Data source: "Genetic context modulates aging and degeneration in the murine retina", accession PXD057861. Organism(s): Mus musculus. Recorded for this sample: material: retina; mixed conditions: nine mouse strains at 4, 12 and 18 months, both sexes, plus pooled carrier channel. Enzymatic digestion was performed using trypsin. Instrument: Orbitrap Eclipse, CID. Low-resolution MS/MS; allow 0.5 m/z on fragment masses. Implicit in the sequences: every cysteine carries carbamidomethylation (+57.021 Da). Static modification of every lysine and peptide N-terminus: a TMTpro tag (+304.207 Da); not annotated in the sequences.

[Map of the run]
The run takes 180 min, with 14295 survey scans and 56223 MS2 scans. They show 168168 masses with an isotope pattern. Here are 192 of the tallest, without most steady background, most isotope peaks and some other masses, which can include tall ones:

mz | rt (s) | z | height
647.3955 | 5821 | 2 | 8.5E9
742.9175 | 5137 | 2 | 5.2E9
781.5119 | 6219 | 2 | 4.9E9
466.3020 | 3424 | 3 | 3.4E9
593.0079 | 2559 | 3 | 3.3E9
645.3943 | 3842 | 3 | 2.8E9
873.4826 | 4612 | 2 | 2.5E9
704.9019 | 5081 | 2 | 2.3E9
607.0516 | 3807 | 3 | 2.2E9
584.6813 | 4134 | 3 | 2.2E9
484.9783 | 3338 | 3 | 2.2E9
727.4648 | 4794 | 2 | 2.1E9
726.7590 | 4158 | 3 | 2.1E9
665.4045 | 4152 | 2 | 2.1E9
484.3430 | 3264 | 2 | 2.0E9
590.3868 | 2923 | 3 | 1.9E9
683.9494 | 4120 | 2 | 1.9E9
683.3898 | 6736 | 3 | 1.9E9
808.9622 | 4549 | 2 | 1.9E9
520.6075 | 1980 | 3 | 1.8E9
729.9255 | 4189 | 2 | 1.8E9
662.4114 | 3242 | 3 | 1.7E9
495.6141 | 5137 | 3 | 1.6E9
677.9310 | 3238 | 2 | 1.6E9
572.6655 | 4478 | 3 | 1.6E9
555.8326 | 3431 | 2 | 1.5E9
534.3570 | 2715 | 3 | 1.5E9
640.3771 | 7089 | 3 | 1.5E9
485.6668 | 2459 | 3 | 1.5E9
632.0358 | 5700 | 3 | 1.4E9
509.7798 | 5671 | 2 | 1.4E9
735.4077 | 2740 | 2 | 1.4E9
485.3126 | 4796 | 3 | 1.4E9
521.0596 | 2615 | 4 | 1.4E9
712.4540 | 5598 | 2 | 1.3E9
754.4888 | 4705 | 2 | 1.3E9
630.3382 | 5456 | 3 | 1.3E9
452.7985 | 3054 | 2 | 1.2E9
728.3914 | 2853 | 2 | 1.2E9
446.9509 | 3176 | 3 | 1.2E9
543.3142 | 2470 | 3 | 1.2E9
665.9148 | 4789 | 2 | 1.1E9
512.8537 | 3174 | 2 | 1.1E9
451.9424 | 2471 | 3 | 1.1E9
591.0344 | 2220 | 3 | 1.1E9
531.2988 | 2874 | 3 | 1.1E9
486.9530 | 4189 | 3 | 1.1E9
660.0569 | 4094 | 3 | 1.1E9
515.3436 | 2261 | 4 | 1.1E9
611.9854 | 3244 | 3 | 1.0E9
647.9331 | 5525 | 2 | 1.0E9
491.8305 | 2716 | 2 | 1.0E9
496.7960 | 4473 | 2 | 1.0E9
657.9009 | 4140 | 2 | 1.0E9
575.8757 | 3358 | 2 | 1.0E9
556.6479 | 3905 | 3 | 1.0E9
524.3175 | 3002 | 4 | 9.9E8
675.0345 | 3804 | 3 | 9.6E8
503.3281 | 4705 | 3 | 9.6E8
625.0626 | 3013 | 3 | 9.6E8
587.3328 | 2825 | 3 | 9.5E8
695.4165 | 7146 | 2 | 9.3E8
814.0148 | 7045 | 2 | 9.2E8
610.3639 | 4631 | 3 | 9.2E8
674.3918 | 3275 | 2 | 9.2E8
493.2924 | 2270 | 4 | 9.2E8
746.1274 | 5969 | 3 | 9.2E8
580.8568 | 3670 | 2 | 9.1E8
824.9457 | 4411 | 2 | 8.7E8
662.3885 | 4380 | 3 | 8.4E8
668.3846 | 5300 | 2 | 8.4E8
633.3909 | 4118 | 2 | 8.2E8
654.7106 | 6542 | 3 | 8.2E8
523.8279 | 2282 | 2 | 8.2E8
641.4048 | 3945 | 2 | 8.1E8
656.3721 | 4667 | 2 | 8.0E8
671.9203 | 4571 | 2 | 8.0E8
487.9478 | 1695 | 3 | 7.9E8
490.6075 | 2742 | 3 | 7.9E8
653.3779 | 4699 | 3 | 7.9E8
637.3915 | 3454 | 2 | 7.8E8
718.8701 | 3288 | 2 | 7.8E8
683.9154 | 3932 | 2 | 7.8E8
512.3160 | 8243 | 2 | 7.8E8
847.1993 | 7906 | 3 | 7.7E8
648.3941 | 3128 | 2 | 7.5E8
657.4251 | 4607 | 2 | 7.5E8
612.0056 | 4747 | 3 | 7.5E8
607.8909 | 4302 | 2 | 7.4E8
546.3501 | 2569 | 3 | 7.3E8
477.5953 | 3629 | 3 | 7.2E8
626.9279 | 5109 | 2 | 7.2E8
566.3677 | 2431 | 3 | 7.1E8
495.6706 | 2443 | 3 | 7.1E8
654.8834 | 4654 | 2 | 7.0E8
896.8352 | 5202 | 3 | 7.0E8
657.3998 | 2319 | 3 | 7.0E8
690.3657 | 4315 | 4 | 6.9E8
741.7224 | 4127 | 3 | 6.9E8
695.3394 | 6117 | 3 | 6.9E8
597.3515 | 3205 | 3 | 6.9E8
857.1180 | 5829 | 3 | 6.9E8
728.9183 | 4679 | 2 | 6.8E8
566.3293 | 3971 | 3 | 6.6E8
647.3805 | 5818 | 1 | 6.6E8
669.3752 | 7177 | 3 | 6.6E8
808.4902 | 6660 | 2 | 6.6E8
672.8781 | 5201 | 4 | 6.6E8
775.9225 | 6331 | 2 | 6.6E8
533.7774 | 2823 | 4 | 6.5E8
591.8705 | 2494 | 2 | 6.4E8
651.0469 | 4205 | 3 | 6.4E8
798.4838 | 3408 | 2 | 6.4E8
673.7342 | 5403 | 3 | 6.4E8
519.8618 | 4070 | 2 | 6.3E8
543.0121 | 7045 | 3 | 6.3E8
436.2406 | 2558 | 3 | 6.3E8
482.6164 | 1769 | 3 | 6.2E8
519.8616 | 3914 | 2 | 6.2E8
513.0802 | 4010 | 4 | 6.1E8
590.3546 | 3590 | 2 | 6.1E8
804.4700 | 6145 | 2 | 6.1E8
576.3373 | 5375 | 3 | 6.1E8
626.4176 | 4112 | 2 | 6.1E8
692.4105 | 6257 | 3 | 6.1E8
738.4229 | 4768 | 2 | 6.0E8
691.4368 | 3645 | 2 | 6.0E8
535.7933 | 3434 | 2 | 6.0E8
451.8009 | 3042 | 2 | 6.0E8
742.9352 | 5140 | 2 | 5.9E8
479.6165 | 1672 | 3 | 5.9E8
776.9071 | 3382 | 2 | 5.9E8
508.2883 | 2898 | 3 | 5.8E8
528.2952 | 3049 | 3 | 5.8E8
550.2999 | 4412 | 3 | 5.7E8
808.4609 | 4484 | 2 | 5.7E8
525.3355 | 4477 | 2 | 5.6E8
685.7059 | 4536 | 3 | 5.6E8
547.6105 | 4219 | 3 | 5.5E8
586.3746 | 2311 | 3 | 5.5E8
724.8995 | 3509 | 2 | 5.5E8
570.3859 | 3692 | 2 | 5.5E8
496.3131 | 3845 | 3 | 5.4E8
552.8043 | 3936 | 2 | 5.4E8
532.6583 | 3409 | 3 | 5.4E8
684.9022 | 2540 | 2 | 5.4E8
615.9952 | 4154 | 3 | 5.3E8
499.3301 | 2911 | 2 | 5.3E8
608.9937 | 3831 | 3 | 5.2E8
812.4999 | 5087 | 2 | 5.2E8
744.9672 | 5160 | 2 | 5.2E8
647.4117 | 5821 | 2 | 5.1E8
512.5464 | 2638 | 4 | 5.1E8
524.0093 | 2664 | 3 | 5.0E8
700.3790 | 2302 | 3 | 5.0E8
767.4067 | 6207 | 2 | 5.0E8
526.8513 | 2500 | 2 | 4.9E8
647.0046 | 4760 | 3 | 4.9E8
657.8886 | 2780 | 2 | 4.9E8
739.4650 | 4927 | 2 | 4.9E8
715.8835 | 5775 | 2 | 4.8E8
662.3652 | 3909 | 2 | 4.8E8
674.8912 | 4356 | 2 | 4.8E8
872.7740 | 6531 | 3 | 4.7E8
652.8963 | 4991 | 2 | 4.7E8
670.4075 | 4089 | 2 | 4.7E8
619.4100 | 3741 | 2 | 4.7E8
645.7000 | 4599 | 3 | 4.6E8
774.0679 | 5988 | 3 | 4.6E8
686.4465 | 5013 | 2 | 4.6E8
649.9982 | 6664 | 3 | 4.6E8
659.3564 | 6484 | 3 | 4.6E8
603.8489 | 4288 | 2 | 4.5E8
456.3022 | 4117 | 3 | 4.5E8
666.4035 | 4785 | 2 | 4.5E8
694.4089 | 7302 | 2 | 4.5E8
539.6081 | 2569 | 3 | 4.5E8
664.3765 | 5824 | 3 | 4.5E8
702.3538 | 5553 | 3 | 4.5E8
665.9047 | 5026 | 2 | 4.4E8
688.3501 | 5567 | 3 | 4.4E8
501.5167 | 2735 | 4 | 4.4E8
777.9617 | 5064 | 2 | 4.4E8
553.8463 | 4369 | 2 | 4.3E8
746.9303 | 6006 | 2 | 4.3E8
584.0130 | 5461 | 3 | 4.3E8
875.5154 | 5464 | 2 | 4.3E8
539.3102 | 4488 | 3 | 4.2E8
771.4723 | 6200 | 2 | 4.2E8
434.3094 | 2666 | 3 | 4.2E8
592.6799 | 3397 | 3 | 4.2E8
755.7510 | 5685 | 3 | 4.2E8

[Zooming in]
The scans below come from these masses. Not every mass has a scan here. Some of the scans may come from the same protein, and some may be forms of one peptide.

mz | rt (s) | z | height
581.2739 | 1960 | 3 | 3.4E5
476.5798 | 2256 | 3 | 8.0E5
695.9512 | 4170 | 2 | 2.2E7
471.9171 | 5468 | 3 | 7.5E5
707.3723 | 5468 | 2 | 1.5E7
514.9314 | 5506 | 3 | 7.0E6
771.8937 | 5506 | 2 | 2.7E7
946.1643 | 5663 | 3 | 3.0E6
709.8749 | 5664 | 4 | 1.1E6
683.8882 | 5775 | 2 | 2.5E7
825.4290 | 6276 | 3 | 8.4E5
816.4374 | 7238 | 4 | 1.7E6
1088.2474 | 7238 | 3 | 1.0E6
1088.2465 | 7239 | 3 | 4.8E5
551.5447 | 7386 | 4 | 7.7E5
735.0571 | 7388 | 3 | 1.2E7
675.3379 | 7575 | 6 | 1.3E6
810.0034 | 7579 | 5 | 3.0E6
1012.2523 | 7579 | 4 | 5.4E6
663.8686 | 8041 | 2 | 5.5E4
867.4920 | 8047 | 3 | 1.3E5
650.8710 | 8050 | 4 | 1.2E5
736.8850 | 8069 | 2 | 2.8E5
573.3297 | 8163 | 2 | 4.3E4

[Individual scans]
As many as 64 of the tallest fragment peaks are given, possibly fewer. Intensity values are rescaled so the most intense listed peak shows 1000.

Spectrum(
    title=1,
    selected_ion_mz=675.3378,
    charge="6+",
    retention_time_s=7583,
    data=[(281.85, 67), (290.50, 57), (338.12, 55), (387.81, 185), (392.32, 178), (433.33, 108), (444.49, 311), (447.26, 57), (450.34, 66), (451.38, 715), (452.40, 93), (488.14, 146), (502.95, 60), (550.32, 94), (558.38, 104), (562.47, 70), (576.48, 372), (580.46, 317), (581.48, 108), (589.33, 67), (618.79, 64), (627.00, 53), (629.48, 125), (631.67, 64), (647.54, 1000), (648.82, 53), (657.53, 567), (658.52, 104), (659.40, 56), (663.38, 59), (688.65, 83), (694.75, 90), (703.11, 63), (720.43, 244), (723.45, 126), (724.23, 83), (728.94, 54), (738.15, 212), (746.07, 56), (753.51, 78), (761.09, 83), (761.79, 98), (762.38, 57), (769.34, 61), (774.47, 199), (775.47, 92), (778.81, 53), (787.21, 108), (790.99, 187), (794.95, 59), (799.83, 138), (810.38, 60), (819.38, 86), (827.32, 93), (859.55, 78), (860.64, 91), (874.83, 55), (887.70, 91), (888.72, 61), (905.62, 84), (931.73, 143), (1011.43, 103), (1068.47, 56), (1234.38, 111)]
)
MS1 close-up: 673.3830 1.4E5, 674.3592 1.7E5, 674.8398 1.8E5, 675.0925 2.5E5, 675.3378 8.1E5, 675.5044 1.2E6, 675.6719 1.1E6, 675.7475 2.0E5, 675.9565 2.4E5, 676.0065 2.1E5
Possible identities:
#1 SPSVVISDDEPGYDLDLFCIPNHYAEDLEK via the M+1 peak, probability 0.70
From: Hypoxanthine-guanine phosphoribosyltransferase (Hprt1, P00493), if the peptide is right
Labelled peaks:
451.38 y1
580.46 y2
723.45 y15^3+
392.32 b1
576.48 b3
774.47 b5
387.81 b5^2+
887.70 b6
444.49 b6^2+
433.33 y1-H2O
562.47 y2-H2O
558.38 b3-H2O
657.53 b4-H2O
452.40 y1 13C
581.48 y2 13C
658.52 b4-H2O 13C
775.47 b5 13C
888.72 b6 13C

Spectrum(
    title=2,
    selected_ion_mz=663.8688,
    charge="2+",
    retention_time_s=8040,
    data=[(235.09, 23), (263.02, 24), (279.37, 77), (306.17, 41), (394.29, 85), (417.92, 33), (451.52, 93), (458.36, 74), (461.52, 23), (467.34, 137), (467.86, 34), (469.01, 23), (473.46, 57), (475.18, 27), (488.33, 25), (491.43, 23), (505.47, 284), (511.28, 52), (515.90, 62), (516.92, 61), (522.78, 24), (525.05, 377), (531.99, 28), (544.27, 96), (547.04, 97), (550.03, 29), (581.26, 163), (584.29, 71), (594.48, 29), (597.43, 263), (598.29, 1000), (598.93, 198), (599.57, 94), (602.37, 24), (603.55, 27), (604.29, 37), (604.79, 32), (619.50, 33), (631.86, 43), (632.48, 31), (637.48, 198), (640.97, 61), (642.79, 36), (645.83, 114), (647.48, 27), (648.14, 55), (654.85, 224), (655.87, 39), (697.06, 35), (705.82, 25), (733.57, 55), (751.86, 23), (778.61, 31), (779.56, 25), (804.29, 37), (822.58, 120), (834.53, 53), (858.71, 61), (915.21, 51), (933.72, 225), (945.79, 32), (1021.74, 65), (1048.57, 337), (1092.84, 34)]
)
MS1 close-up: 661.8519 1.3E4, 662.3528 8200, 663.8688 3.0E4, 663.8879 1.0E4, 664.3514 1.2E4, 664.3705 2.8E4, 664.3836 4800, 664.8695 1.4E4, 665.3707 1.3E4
Possible identities:
#1 SIPMTVDFI, probability 0.99
From: Hypoxanthine-guanine phosphoribosyltransferase (Hprt1, P00493)
Labelled peaks:
279.37 y2
394.29 y3
594.48 y5
822.58 y7
505.47 b2
733.57 b4
834.53 b5
933.72 b6
1048.57 b7
654.85 precursor-H2O^2+

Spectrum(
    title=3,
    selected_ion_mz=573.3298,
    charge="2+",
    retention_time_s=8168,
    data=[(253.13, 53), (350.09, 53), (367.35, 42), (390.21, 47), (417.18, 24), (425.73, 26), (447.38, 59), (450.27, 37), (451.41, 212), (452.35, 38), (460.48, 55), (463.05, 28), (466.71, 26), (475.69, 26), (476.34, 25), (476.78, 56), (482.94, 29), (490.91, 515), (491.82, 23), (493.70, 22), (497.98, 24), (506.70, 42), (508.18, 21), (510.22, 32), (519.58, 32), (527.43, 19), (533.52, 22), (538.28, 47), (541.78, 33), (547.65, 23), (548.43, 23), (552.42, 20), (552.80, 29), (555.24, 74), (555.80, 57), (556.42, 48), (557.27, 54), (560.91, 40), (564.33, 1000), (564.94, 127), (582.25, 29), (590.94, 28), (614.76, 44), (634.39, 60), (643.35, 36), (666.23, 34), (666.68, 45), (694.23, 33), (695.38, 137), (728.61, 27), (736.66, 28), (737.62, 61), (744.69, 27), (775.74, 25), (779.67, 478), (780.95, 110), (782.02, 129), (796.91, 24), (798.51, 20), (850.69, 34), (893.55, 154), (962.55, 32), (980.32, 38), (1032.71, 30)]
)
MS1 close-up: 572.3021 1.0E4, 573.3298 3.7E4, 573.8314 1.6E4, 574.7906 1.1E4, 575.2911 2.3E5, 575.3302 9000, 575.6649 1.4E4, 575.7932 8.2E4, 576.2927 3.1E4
Possible identities:
#1 LTFLNSF, probability 0.98
From: V-type proton ATPase 116 kDa subunit a 1 (Atp6v0a1, Q9Z1G4) (or a close relative)
Labelled peaks:
253.13 y2
367.35 y3
779.67 b4
893.55 b5
962.55 b6-H2O
564.33 precursor-H2O^2+

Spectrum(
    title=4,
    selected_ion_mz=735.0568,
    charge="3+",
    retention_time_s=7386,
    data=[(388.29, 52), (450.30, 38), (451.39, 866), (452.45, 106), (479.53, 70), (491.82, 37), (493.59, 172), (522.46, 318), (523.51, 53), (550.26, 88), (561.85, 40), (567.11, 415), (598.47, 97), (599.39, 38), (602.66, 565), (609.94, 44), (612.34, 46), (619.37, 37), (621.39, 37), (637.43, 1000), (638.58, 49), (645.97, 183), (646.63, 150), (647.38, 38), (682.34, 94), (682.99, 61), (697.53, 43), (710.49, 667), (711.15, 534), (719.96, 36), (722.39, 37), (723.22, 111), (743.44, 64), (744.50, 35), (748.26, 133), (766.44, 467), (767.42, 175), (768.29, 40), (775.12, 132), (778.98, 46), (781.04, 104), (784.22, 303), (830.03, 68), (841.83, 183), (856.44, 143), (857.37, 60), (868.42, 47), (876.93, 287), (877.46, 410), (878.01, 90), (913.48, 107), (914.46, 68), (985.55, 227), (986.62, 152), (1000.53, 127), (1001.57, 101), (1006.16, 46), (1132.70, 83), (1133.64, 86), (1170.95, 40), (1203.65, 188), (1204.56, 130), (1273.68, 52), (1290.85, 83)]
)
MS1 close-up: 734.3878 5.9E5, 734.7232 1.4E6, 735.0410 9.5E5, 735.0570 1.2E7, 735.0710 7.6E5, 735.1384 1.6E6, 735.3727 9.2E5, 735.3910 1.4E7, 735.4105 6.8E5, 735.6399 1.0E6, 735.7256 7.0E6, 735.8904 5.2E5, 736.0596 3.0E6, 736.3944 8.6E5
Possible identities:
#1 GYAFIEFASFEDAK, probability 0.99
From: Nucleolin (Ncl, P09405)
Labelled peaks:
451.39 y1
522.46 y2
637.43 y3
766.44 y4
913.48 y5
1000.53 y6
609.94 y8^2+
743.44 b4
856.44 b5
985.55 b6
1132.70 b7
567.11 b7^2+
1203.65 b8
602.66 b8^2+
645.97 b9^2+
784.22 b11^2+
841.83 b12^2+
876.93 b13^2+
619.37 y3-H2O
710.49 b10-H2O^2+
775.12 b11-H2O^2+
452.45 y1 13C
523.51 y2 13C
638.58 y3 13C
744.50 b4 13C
767.42 y4 13C
857.37 b5 13C
914.46 y5 13C
986.62 b6 13C
1001.57 y6 13C
1204.56 b8 13C

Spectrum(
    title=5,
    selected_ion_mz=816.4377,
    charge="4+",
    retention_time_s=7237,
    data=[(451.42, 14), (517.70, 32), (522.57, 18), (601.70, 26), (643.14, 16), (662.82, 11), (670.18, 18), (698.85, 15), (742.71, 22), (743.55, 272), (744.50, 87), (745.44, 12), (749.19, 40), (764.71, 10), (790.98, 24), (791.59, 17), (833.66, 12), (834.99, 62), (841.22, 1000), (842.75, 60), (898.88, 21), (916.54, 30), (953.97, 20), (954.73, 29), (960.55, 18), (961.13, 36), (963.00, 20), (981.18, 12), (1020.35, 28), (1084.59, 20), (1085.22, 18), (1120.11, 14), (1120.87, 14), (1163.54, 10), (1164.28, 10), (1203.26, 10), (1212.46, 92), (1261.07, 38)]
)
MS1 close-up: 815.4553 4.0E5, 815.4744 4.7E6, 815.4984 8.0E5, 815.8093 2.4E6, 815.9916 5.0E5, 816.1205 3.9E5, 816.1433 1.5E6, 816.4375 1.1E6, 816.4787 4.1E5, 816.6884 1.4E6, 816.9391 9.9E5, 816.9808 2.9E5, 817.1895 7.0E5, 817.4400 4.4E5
Possible identities:
#1 VLPEPPSAEDQLWTAPELLRDPSLER, probability 0.99
From: Retinal guanylyl cyclase 1 (Gucy2e, P52785)
Labelled peaks:
601.70 y5
749.19 y13^2+
898.88 y15^2+
1020.35 y17^2+
1212.46 y21^2+
1261.07 y22^2+
841.22 y22^3+
916.54 y24^3+
517.70 b2
743.55 b4
744.50 b4 13C

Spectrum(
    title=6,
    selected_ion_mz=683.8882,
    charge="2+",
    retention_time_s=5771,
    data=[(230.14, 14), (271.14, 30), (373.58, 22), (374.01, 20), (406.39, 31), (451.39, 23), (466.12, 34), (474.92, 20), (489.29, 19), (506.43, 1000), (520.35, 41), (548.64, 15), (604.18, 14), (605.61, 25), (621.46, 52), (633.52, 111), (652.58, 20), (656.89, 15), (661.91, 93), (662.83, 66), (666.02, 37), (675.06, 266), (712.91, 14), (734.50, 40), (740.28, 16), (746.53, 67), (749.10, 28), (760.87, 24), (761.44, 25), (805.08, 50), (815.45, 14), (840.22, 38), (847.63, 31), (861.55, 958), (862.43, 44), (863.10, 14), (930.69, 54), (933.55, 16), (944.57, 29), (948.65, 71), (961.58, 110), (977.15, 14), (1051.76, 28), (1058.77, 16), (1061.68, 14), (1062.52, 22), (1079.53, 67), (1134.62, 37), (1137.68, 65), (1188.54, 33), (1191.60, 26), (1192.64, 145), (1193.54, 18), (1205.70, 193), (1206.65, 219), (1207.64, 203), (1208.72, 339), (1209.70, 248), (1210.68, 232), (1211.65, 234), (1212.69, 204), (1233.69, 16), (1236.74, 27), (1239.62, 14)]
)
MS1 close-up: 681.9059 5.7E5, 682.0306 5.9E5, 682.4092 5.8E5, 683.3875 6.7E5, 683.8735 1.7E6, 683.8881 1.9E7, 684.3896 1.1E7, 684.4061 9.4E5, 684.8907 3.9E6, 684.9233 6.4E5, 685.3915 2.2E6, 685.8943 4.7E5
Possible identities:
#1 TNIIDSMLR, probability 0.99
From: Retinal guanylyl cyclase 1 (Gucy2e, P52785) (or a close relative)
Labelled peaks:
506.43 y4
621.46 y5
734.50 y6
847.63 y7
961.58 y8
406.39 b1
520.35 b2
633.52 b3
746.53 b4
861.55 b5
948.65 b6
1079.53 b7
1192.64 b8
271.14 y2-NH3
944.57 y8-NH3
930.69 b6-H2O
1062.52 b7-NH3
605.61 a3
675.06 precursor-H2O^2+
862.43 b5 13C
1193.54 b8 13C

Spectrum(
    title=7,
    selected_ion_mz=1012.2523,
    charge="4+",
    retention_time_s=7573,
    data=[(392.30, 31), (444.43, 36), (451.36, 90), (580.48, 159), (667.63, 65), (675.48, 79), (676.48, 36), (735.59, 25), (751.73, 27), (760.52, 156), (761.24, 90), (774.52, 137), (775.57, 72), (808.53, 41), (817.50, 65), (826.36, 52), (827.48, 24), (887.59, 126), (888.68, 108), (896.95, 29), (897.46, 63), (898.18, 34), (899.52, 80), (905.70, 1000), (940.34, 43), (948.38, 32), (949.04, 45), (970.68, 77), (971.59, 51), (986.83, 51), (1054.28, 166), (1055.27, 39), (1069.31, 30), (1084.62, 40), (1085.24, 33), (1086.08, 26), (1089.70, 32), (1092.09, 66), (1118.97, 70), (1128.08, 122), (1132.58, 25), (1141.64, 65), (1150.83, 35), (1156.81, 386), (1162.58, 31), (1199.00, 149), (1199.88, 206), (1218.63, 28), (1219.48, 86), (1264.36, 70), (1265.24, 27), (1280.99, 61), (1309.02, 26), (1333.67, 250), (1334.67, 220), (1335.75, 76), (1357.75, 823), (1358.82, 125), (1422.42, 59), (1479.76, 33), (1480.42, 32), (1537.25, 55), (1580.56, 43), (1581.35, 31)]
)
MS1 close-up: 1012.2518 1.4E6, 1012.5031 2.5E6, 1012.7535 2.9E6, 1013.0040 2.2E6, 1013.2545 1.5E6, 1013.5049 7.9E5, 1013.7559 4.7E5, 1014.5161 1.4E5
Possible identities:
#1 SPSVVISDDEPGYDLDLFCIPNHYAEDLEK, probability 0.99
From: Hypoxanthine-guanine phosphoribosyltransferase (Hprt1, P00493)
Labelled peaks:
451.36 y1
580.48 y2
808.53 y4
760.52 y10^2+
896.95 y12^2+
970.68 y13^2+
1084.62 y15^2+
761.24 y16^3+
392.30 b1
774.52 b5
887.59 b6
1089.70 b8
1333.67 b10
1054.28 b17^2+
1264.36 b20^2+
1199.00 y17^2+ or b19-H2O^2+
775.57 b5 13C
1334.67 b10 13C

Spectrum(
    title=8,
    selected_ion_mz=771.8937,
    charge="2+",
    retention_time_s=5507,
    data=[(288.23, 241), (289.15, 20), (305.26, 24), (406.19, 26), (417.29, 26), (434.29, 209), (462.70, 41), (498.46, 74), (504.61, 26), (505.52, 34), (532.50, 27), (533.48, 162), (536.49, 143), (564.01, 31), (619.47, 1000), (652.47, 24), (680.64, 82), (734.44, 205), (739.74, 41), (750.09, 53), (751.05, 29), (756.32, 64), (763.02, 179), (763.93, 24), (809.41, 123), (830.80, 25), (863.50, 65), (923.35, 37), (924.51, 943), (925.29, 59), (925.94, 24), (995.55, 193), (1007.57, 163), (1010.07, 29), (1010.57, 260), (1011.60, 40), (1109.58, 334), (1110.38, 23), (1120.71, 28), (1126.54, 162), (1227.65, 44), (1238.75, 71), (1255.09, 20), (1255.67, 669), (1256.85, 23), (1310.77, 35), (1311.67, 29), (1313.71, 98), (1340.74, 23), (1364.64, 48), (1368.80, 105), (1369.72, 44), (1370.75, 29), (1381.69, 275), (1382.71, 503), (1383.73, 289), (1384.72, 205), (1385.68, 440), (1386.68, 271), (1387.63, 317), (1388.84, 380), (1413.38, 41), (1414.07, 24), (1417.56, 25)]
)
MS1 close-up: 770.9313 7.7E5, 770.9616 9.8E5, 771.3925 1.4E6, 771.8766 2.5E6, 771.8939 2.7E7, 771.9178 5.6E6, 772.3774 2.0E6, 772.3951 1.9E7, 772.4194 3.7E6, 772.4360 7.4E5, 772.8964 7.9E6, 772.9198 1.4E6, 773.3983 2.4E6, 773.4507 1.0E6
Possible identities:
#1 EVFEDAMEIR, probability 0.99
From: Nucleolin (Ncl, P09405)
Labelled peaks:
288.23 y2
417.29 y3
619.47 y5
734.44 y6
863.50 y7
1010.57 y8
1109.58 y9
434.29 b1
533.48 b2
680.64 b3
809.41 b4
924.51 b5
995.55 b6
1126.54 b7
1255.67 b8
1368.80 b9
505.52 a2
652.47 a3
1227.65 a8
1340.74 a9
763.02 precursor-H2O^2+
1011.60 y8 13C
1110.38 y9 13C
1256.85 b8 13C
1369.72 b9 13C

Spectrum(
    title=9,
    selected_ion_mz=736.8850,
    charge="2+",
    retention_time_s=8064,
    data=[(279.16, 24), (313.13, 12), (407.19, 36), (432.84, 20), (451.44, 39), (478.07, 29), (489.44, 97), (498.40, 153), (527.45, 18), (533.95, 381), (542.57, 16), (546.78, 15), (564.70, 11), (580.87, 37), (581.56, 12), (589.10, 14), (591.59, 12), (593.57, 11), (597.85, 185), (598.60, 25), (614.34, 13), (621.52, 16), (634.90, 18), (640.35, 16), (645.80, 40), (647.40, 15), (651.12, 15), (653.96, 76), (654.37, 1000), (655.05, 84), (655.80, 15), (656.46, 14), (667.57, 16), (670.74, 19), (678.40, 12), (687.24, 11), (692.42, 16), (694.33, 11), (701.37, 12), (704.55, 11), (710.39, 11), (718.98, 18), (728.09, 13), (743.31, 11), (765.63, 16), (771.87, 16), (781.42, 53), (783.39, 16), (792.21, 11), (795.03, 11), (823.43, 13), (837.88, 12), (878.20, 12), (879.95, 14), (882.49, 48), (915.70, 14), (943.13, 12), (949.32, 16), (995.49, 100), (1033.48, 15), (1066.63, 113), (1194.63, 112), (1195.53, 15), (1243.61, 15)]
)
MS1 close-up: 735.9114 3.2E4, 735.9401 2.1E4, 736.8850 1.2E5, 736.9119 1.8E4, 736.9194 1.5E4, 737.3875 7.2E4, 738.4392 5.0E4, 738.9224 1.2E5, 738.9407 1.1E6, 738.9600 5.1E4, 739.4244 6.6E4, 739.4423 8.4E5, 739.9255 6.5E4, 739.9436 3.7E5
Possible identities:
#1 SEEMTLAQLF, probability 0.90
From: V-type proton ATPase 116 kDa subunit a 1 (Atp6v0a1, Q9Z1G4)
Labelled peaks:
279.16 y2
407.19 y3
781.42 b4
882.49 b5
995.49 b6
1066.63 b7
1194.63 b8
1195.53 b8 13C

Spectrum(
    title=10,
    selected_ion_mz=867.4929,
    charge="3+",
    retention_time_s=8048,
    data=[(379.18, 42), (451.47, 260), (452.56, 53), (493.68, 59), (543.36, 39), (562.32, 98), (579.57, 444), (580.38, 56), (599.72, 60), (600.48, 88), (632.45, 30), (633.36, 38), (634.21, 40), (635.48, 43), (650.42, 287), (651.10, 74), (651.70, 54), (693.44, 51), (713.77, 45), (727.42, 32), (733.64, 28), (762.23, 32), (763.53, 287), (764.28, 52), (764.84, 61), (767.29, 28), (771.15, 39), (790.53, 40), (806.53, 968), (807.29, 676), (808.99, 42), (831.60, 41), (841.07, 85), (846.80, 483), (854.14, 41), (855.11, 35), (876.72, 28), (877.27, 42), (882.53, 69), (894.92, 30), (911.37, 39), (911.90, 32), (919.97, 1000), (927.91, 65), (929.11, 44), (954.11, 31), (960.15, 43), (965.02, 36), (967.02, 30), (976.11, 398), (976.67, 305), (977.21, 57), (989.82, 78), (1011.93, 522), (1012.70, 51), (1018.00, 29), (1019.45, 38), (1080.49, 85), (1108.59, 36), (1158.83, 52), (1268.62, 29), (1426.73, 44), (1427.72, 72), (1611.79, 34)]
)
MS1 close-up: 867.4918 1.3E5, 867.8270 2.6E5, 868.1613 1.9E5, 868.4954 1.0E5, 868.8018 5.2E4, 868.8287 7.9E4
Possible identities:
#1 FLSMVNTDDVNAIILAQK, probability 0.99
From: KxDL motif-containing protein 1 (Kxd1, E9Q4P0)
Labelled peaks:
451.47 y1
579.57 y2
650.42 y3
763.53 y4
876.72 y5
989.82 y6
882.53 b5
1426.73 b10
771.15 b11^2+
1611.79 b12
806.53 b12^2+
919.97 b14^2+
976.11 b15^2+
1011.93 b16^2+
562.32 y2-NH3
632.45 y3-H2O
1080.49 b7-NH3
580.38 y2 13C

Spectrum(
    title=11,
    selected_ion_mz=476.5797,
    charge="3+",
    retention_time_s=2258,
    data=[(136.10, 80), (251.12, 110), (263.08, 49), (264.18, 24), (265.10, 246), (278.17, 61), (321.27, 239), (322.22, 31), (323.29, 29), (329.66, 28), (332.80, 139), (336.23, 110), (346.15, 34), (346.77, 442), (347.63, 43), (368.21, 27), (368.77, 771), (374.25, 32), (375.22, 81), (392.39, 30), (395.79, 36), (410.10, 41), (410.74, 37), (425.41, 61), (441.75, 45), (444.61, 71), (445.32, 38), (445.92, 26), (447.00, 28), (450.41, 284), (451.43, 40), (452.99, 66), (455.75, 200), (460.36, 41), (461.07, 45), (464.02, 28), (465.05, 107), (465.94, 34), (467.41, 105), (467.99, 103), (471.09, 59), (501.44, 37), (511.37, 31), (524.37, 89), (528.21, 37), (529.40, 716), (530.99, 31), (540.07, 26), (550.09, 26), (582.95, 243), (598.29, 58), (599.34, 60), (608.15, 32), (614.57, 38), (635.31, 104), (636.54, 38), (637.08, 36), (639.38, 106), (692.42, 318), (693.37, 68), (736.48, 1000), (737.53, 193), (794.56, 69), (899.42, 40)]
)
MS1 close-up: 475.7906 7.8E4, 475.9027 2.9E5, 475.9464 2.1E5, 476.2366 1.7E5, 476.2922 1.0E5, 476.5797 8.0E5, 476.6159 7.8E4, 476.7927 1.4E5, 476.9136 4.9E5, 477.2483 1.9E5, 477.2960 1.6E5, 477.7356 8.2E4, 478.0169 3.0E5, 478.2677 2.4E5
Possible identities:
#1 SHYPDVYSR, probability 0.99
From: Retinal homeobox protein Rx (Rax, O35602)
Labelled peaks:
425.41 y3
524.37 y4
639.38 y5
736.48 y6
368.77 y6^2+
899.42 y7
450.41 y7^2+
392.39 b1
529.40 b2
265.10 b2^2+
692.42 b3
346.77 b3^2+
452.99 b5^2+
511.37 b2-H2O
501.44 a2
136.10 imm(Y)
693.37 b3 13C
737.53 y6 13C

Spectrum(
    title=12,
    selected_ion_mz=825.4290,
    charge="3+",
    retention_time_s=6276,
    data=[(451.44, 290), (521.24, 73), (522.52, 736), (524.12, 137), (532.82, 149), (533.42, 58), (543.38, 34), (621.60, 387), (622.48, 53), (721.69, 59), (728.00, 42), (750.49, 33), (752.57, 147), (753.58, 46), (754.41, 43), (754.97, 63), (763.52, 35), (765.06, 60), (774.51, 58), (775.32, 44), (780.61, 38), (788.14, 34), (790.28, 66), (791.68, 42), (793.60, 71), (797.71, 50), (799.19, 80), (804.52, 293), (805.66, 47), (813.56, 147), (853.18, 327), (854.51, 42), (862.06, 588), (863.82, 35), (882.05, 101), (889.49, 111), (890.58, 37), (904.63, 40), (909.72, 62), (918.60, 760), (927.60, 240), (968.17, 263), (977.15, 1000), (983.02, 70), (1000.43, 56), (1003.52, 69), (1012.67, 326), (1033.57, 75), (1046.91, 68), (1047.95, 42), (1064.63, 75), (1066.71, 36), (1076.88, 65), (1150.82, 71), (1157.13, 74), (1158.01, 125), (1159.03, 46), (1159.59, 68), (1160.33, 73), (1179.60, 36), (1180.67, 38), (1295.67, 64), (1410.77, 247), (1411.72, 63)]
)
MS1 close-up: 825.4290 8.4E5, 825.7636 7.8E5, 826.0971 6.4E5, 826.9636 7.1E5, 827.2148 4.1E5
Possible identities:
#1 LDQLDGSFDDPNTMVAK, probability 0.99
From: Protein Hook homolog 1 (Hook1, Q8BIL5)
Labelled peaks:
451.44 y1
522.52 y2
621.60 y3
752.57 y4
1064.63 y7
532.82 y7^2+
1179.60 y8
721.69 y10^2+
765.06 y11^2+
793.60 y12^2+
533.42 b2
774.51 b4
889.49 b5
1033.57 b7
1180.67 b8
1295.67 b9
1410.77 b10
862.06 b13^2+
927.60 b14^2+
977.15 b15^2+
1012.67 b16^2+
853.18 b13-H2O^2+
968.17 b15-H2O^2+
918.60 b14-H2O^2+ or a6
622.48 y3 13C
753.58 y4 13C
890.58 b5 13C
1411.72 b10 13C

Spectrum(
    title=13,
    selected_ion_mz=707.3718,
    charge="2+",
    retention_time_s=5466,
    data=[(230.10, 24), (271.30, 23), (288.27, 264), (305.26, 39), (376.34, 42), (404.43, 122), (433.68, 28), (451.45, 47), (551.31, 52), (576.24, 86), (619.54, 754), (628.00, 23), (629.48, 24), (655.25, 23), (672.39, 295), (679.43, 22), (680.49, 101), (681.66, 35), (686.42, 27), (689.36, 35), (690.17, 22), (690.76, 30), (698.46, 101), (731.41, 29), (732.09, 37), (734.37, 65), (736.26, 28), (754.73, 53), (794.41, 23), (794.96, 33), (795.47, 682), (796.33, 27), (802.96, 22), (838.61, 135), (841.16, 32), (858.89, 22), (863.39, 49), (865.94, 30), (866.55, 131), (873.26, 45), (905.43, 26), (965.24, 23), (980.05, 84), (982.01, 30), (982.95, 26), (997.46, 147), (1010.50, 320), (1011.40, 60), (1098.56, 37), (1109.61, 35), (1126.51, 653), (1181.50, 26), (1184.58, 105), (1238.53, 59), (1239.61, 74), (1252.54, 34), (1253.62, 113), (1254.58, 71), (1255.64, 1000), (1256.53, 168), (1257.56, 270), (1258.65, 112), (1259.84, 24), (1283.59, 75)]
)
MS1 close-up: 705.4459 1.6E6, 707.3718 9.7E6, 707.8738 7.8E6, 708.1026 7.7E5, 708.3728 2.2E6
Against scan 8, the neutral mass is about 129.04 Da lighter. Recurring here: scan 8's y2, y5, y6, y7 and y8. Shifted by that mass: that scan's b2 to 404.43 (b1 here), b3 to 551.31 (b2 here), b4 to 680.49 (b3 here), b5 to 795.47 (b4 here), b6 to 866.55 (b5 here).
Possible identities:
#1 VFEDAMEIR, probability 0.99
From: Nucleolin (Ncl, P09405)
Labelled peaks:
288.27 y2
619.54 y5
734.37 y6
863.39 y7
1010.50 y8
404.43 b1
551.31 b2
680.49 b3
795.47 b4
866.55 b5
997.46 b6
1126.51 b7
1239.61 b8
271.30 y2-NH3
376.34 a1
838.61 a5
1098.56 a7
698.46 precursor-H2O^2+
681.66 b3 13C
796.33 b4 13C
1011.40 y8 13C

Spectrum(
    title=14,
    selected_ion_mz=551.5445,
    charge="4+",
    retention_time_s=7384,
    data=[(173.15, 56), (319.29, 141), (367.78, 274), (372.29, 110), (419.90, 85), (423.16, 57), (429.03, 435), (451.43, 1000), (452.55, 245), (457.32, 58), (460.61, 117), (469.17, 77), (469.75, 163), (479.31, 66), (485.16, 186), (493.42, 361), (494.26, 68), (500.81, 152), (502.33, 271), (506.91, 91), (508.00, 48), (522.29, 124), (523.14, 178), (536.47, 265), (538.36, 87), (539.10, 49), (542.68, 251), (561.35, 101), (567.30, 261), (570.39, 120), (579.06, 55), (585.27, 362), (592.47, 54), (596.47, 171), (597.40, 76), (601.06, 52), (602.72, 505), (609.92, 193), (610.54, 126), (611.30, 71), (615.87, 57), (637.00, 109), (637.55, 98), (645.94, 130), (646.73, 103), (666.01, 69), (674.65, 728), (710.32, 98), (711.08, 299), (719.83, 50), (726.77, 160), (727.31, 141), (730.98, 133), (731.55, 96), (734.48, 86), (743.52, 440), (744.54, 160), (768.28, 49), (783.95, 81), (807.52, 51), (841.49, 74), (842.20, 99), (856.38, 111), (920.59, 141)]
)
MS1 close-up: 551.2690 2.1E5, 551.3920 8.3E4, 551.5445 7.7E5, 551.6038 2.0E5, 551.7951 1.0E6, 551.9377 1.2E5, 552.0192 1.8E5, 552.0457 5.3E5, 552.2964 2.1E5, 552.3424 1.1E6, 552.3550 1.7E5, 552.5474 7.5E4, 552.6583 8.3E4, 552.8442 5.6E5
Same neutral mass as scan 4, in a different charge state and at about the same time. The peaks in common include that scan's b8^2+, b9^2+, b11^2+, b12^2+, y1, y2, y3 and y8^2+.
Possible identities:
#1 GYAFIEFASFEDAK, probability 0.99
From: Nucleolin (Ncl, P09405)
Labelled peaks:
451.43 y1
522.29 y2
637.55 y3
319.29 y3^2+
457.32 y5^2+
500.81 y6^2+
536.47 y7^2+
609.92 y8^2+
674.65 y9^2+
730.98 y10^2+
596.47 b3
743.52 b4
856.38 b5
429.03 b5^2+
493.42 b6^2+
602.72 b8^2+
645.94 b9^2+
783.95 b11^2+
841.49 b12^2+
601.06 y8-H2O^2+
637.00 b9-H2O^2+
452.55 y1 13C
597.40 b3 13C
744.54 b4 13C

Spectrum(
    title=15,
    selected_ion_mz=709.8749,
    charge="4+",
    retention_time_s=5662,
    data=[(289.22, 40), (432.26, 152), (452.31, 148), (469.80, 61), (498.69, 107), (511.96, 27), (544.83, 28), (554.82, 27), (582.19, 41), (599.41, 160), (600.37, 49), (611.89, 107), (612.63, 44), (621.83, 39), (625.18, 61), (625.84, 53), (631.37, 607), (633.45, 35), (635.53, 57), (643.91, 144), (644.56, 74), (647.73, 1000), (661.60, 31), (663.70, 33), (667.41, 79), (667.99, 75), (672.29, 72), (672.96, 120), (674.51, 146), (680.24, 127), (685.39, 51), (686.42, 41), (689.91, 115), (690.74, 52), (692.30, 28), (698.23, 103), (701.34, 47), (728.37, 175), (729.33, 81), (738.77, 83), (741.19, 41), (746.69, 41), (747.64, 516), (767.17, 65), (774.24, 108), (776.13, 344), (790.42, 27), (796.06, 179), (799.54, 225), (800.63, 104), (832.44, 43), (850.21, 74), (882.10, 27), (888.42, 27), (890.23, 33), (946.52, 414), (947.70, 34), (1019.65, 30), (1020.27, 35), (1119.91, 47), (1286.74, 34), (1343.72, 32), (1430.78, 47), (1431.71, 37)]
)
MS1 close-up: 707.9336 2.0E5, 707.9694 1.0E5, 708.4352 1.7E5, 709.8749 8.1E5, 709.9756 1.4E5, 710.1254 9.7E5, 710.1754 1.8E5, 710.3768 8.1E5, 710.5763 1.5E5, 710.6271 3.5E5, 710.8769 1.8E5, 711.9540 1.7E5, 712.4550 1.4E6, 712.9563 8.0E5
Possible identities:
#1 KEELNAISGPNEFAEFYNR, probability 0.99
From: Splicing factor 3A subunit 3 (Sf3a3, Q9D554)
Labelled peaks:
289.22 y2
452.31 y3
599.41 y4
728.37 y5
799.54 y6
946.52 y7
1286.74 y10
643.91 y10^2+
1343.72 y11
672.29 y11^2+
1430.78 y12
498.69 b3^2+
611.89 b5^2+
647.73 b6^2+
747.64 b8^2+
776.13 b9^2+
1019.65 b13^2+
1119.91 b15^2+
767.17 b9-H2O^2+
600.37 y4 13C
729.33 y5 13C
800.63 y6 13C
947.70 y7 13C
1431.71 y12 13C

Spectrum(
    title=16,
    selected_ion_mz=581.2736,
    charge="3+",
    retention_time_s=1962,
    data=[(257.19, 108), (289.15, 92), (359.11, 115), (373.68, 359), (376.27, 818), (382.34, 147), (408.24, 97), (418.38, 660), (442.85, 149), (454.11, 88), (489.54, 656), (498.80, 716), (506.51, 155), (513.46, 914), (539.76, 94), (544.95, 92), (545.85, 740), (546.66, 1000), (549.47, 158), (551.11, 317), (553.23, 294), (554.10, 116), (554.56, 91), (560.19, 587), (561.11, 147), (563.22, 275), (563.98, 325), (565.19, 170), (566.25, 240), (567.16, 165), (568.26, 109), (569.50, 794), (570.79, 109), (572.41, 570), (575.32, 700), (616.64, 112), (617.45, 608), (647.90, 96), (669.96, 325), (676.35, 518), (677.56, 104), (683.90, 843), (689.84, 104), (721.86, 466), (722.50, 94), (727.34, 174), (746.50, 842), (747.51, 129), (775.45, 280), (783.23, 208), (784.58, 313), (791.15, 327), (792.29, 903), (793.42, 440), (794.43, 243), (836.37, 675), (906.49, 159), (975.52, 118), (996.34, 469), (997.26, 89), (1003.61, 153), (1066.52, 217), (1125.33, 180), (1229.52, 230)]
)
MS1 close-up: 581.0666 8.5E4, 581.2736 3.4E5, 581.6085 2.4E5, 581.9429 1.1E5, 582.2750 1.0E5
Possible identities:
#1 LAQECCYHSNR, probability 0.99
From: Integrator complex subunit 7 (Ints7, Q7TQK1)
Labelled peaks:
289.15 y2
376.27 y3
513.46 y4
257.19 y4^2+
676.35 y5
836.37 y6
996.34 y7
498.80 y7^2+
1125.33 y8
563.22 y8^2+
418.38 b1
617.45 b3
746.50 b4
906.49 b5
454.11 b5^2+
1066.52 b6
1229.52 b7
683.90 b8^2+
727.34 b9^2+
784.58 b10^2+
775.45 b10-H2O^2+
575.32 precursor-H2O^3+
747.51 b4 13C
997.26 y7 13C

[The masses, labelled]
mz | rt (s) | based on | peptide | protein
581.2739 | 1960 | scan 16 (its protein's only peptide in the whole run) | LAQECCYHSNR | Ints7 (rests on one peptide)
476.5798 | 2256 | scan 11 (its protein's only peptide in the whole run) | SHYPDVYSR | Rax (rests on one peptide)
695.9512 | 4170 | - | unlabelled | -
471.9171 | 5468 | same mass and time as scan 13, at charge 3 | VFEDAMEIR | Ncl
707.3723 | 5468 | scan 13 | VFEDAMEIR | Ncl
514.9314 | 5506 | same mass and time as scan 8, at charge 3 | EVFEDAMEIR | Ncl
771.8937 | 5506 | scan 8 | EVFEDAMEIR | Ncl
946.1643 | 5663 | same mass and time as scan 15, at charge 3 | KEELNAISGPNEFAEFYNR | Sf3a3
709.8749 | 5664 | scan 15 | KEELNAISGPNEFAEFYNR | Sf3a3
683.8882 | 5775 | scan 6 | TNIIDSMLR | Gucy2e (or a close relative)
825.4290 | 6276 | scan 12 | LDQLDGSFDDPNTMVAK | Hook1
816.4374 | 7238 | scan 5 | VLPEPPSAEDQLWTAPELLRDPSLER | Gucy2e
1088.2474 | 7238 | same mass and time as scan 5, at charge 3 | VLPEPPSAEDQLWTAPELLRDPSLER | Gucy2e
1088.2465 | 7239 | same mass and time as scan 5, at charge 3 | VLPEPPSAEDQLWTAPELLRDPSLER | Gucy2e
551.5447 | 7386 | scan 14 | GYAFIEFASFEDAK | Ncl
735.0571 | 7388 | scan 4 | GYAFIEFASFEDAK | Ncl
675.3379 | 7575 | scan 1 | SPSVVISDDEPGYDLDLFCIPNHYAEDLEK via the M+1 peak (uncertain) | Hprt1, if the peptide is right
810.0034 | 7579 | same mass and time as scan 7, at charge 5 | SPSVVISDDEPGYDLDLFCIPNHYAEDLEK | Hprt1
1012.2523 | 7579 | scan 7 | SPSVVISDDEPGYDLDLFCIPNHYAEDLEK | Hprt1
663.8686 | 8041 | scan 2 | SIPMTVDFI | Hprt1
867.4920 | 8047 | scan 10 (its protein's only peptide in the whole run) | FLSMVNTDDVNAIILAQK | Kxd1 (rests on one peptide)
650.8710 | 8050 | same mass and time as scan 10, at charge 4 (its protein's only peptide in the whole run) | FLSMVNTDDVNAIILAQK | Kxd1 (rests on one peptide)
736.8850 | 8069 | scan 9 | SEEMTLAQLF | Atp6v0a1
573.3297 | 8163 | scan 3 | LTFLNSF | Atp6v0a1 (or a close relative)

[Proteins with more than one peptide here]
- Scans 2 and 7: 2 peptides of Hypoxanthine-guanine phosphoribosyltransferase (Hprt1, P00493). These scans cover residues 5-34 and 92-100 of its 218 residues. Scan 1 may belong here too.
- Scans 3 and 9: 2 peptides of V-type proton ATPase 116 kDa subunit a 1 (Atp6v0a1, Q9Z1G4). These scans cover residues 7-16 and 537-543 of its 839 residues. 1 of the peptides could also come from a close relative.
- Scans 4, 8, 13 and 14: 3 peptides of Nucleolin (Ncl, P09405). These scans cover residues 413-422 and 525-538 of its 707 residues.
- Scans 5 and 6: 2 peptides of Retinal guanylyl cyclase 1 (Gucy2e, P52785). These scans cover residues 699-724 and 817-825 of its 1108 residues. 1 of the peptides could also come from a close relative.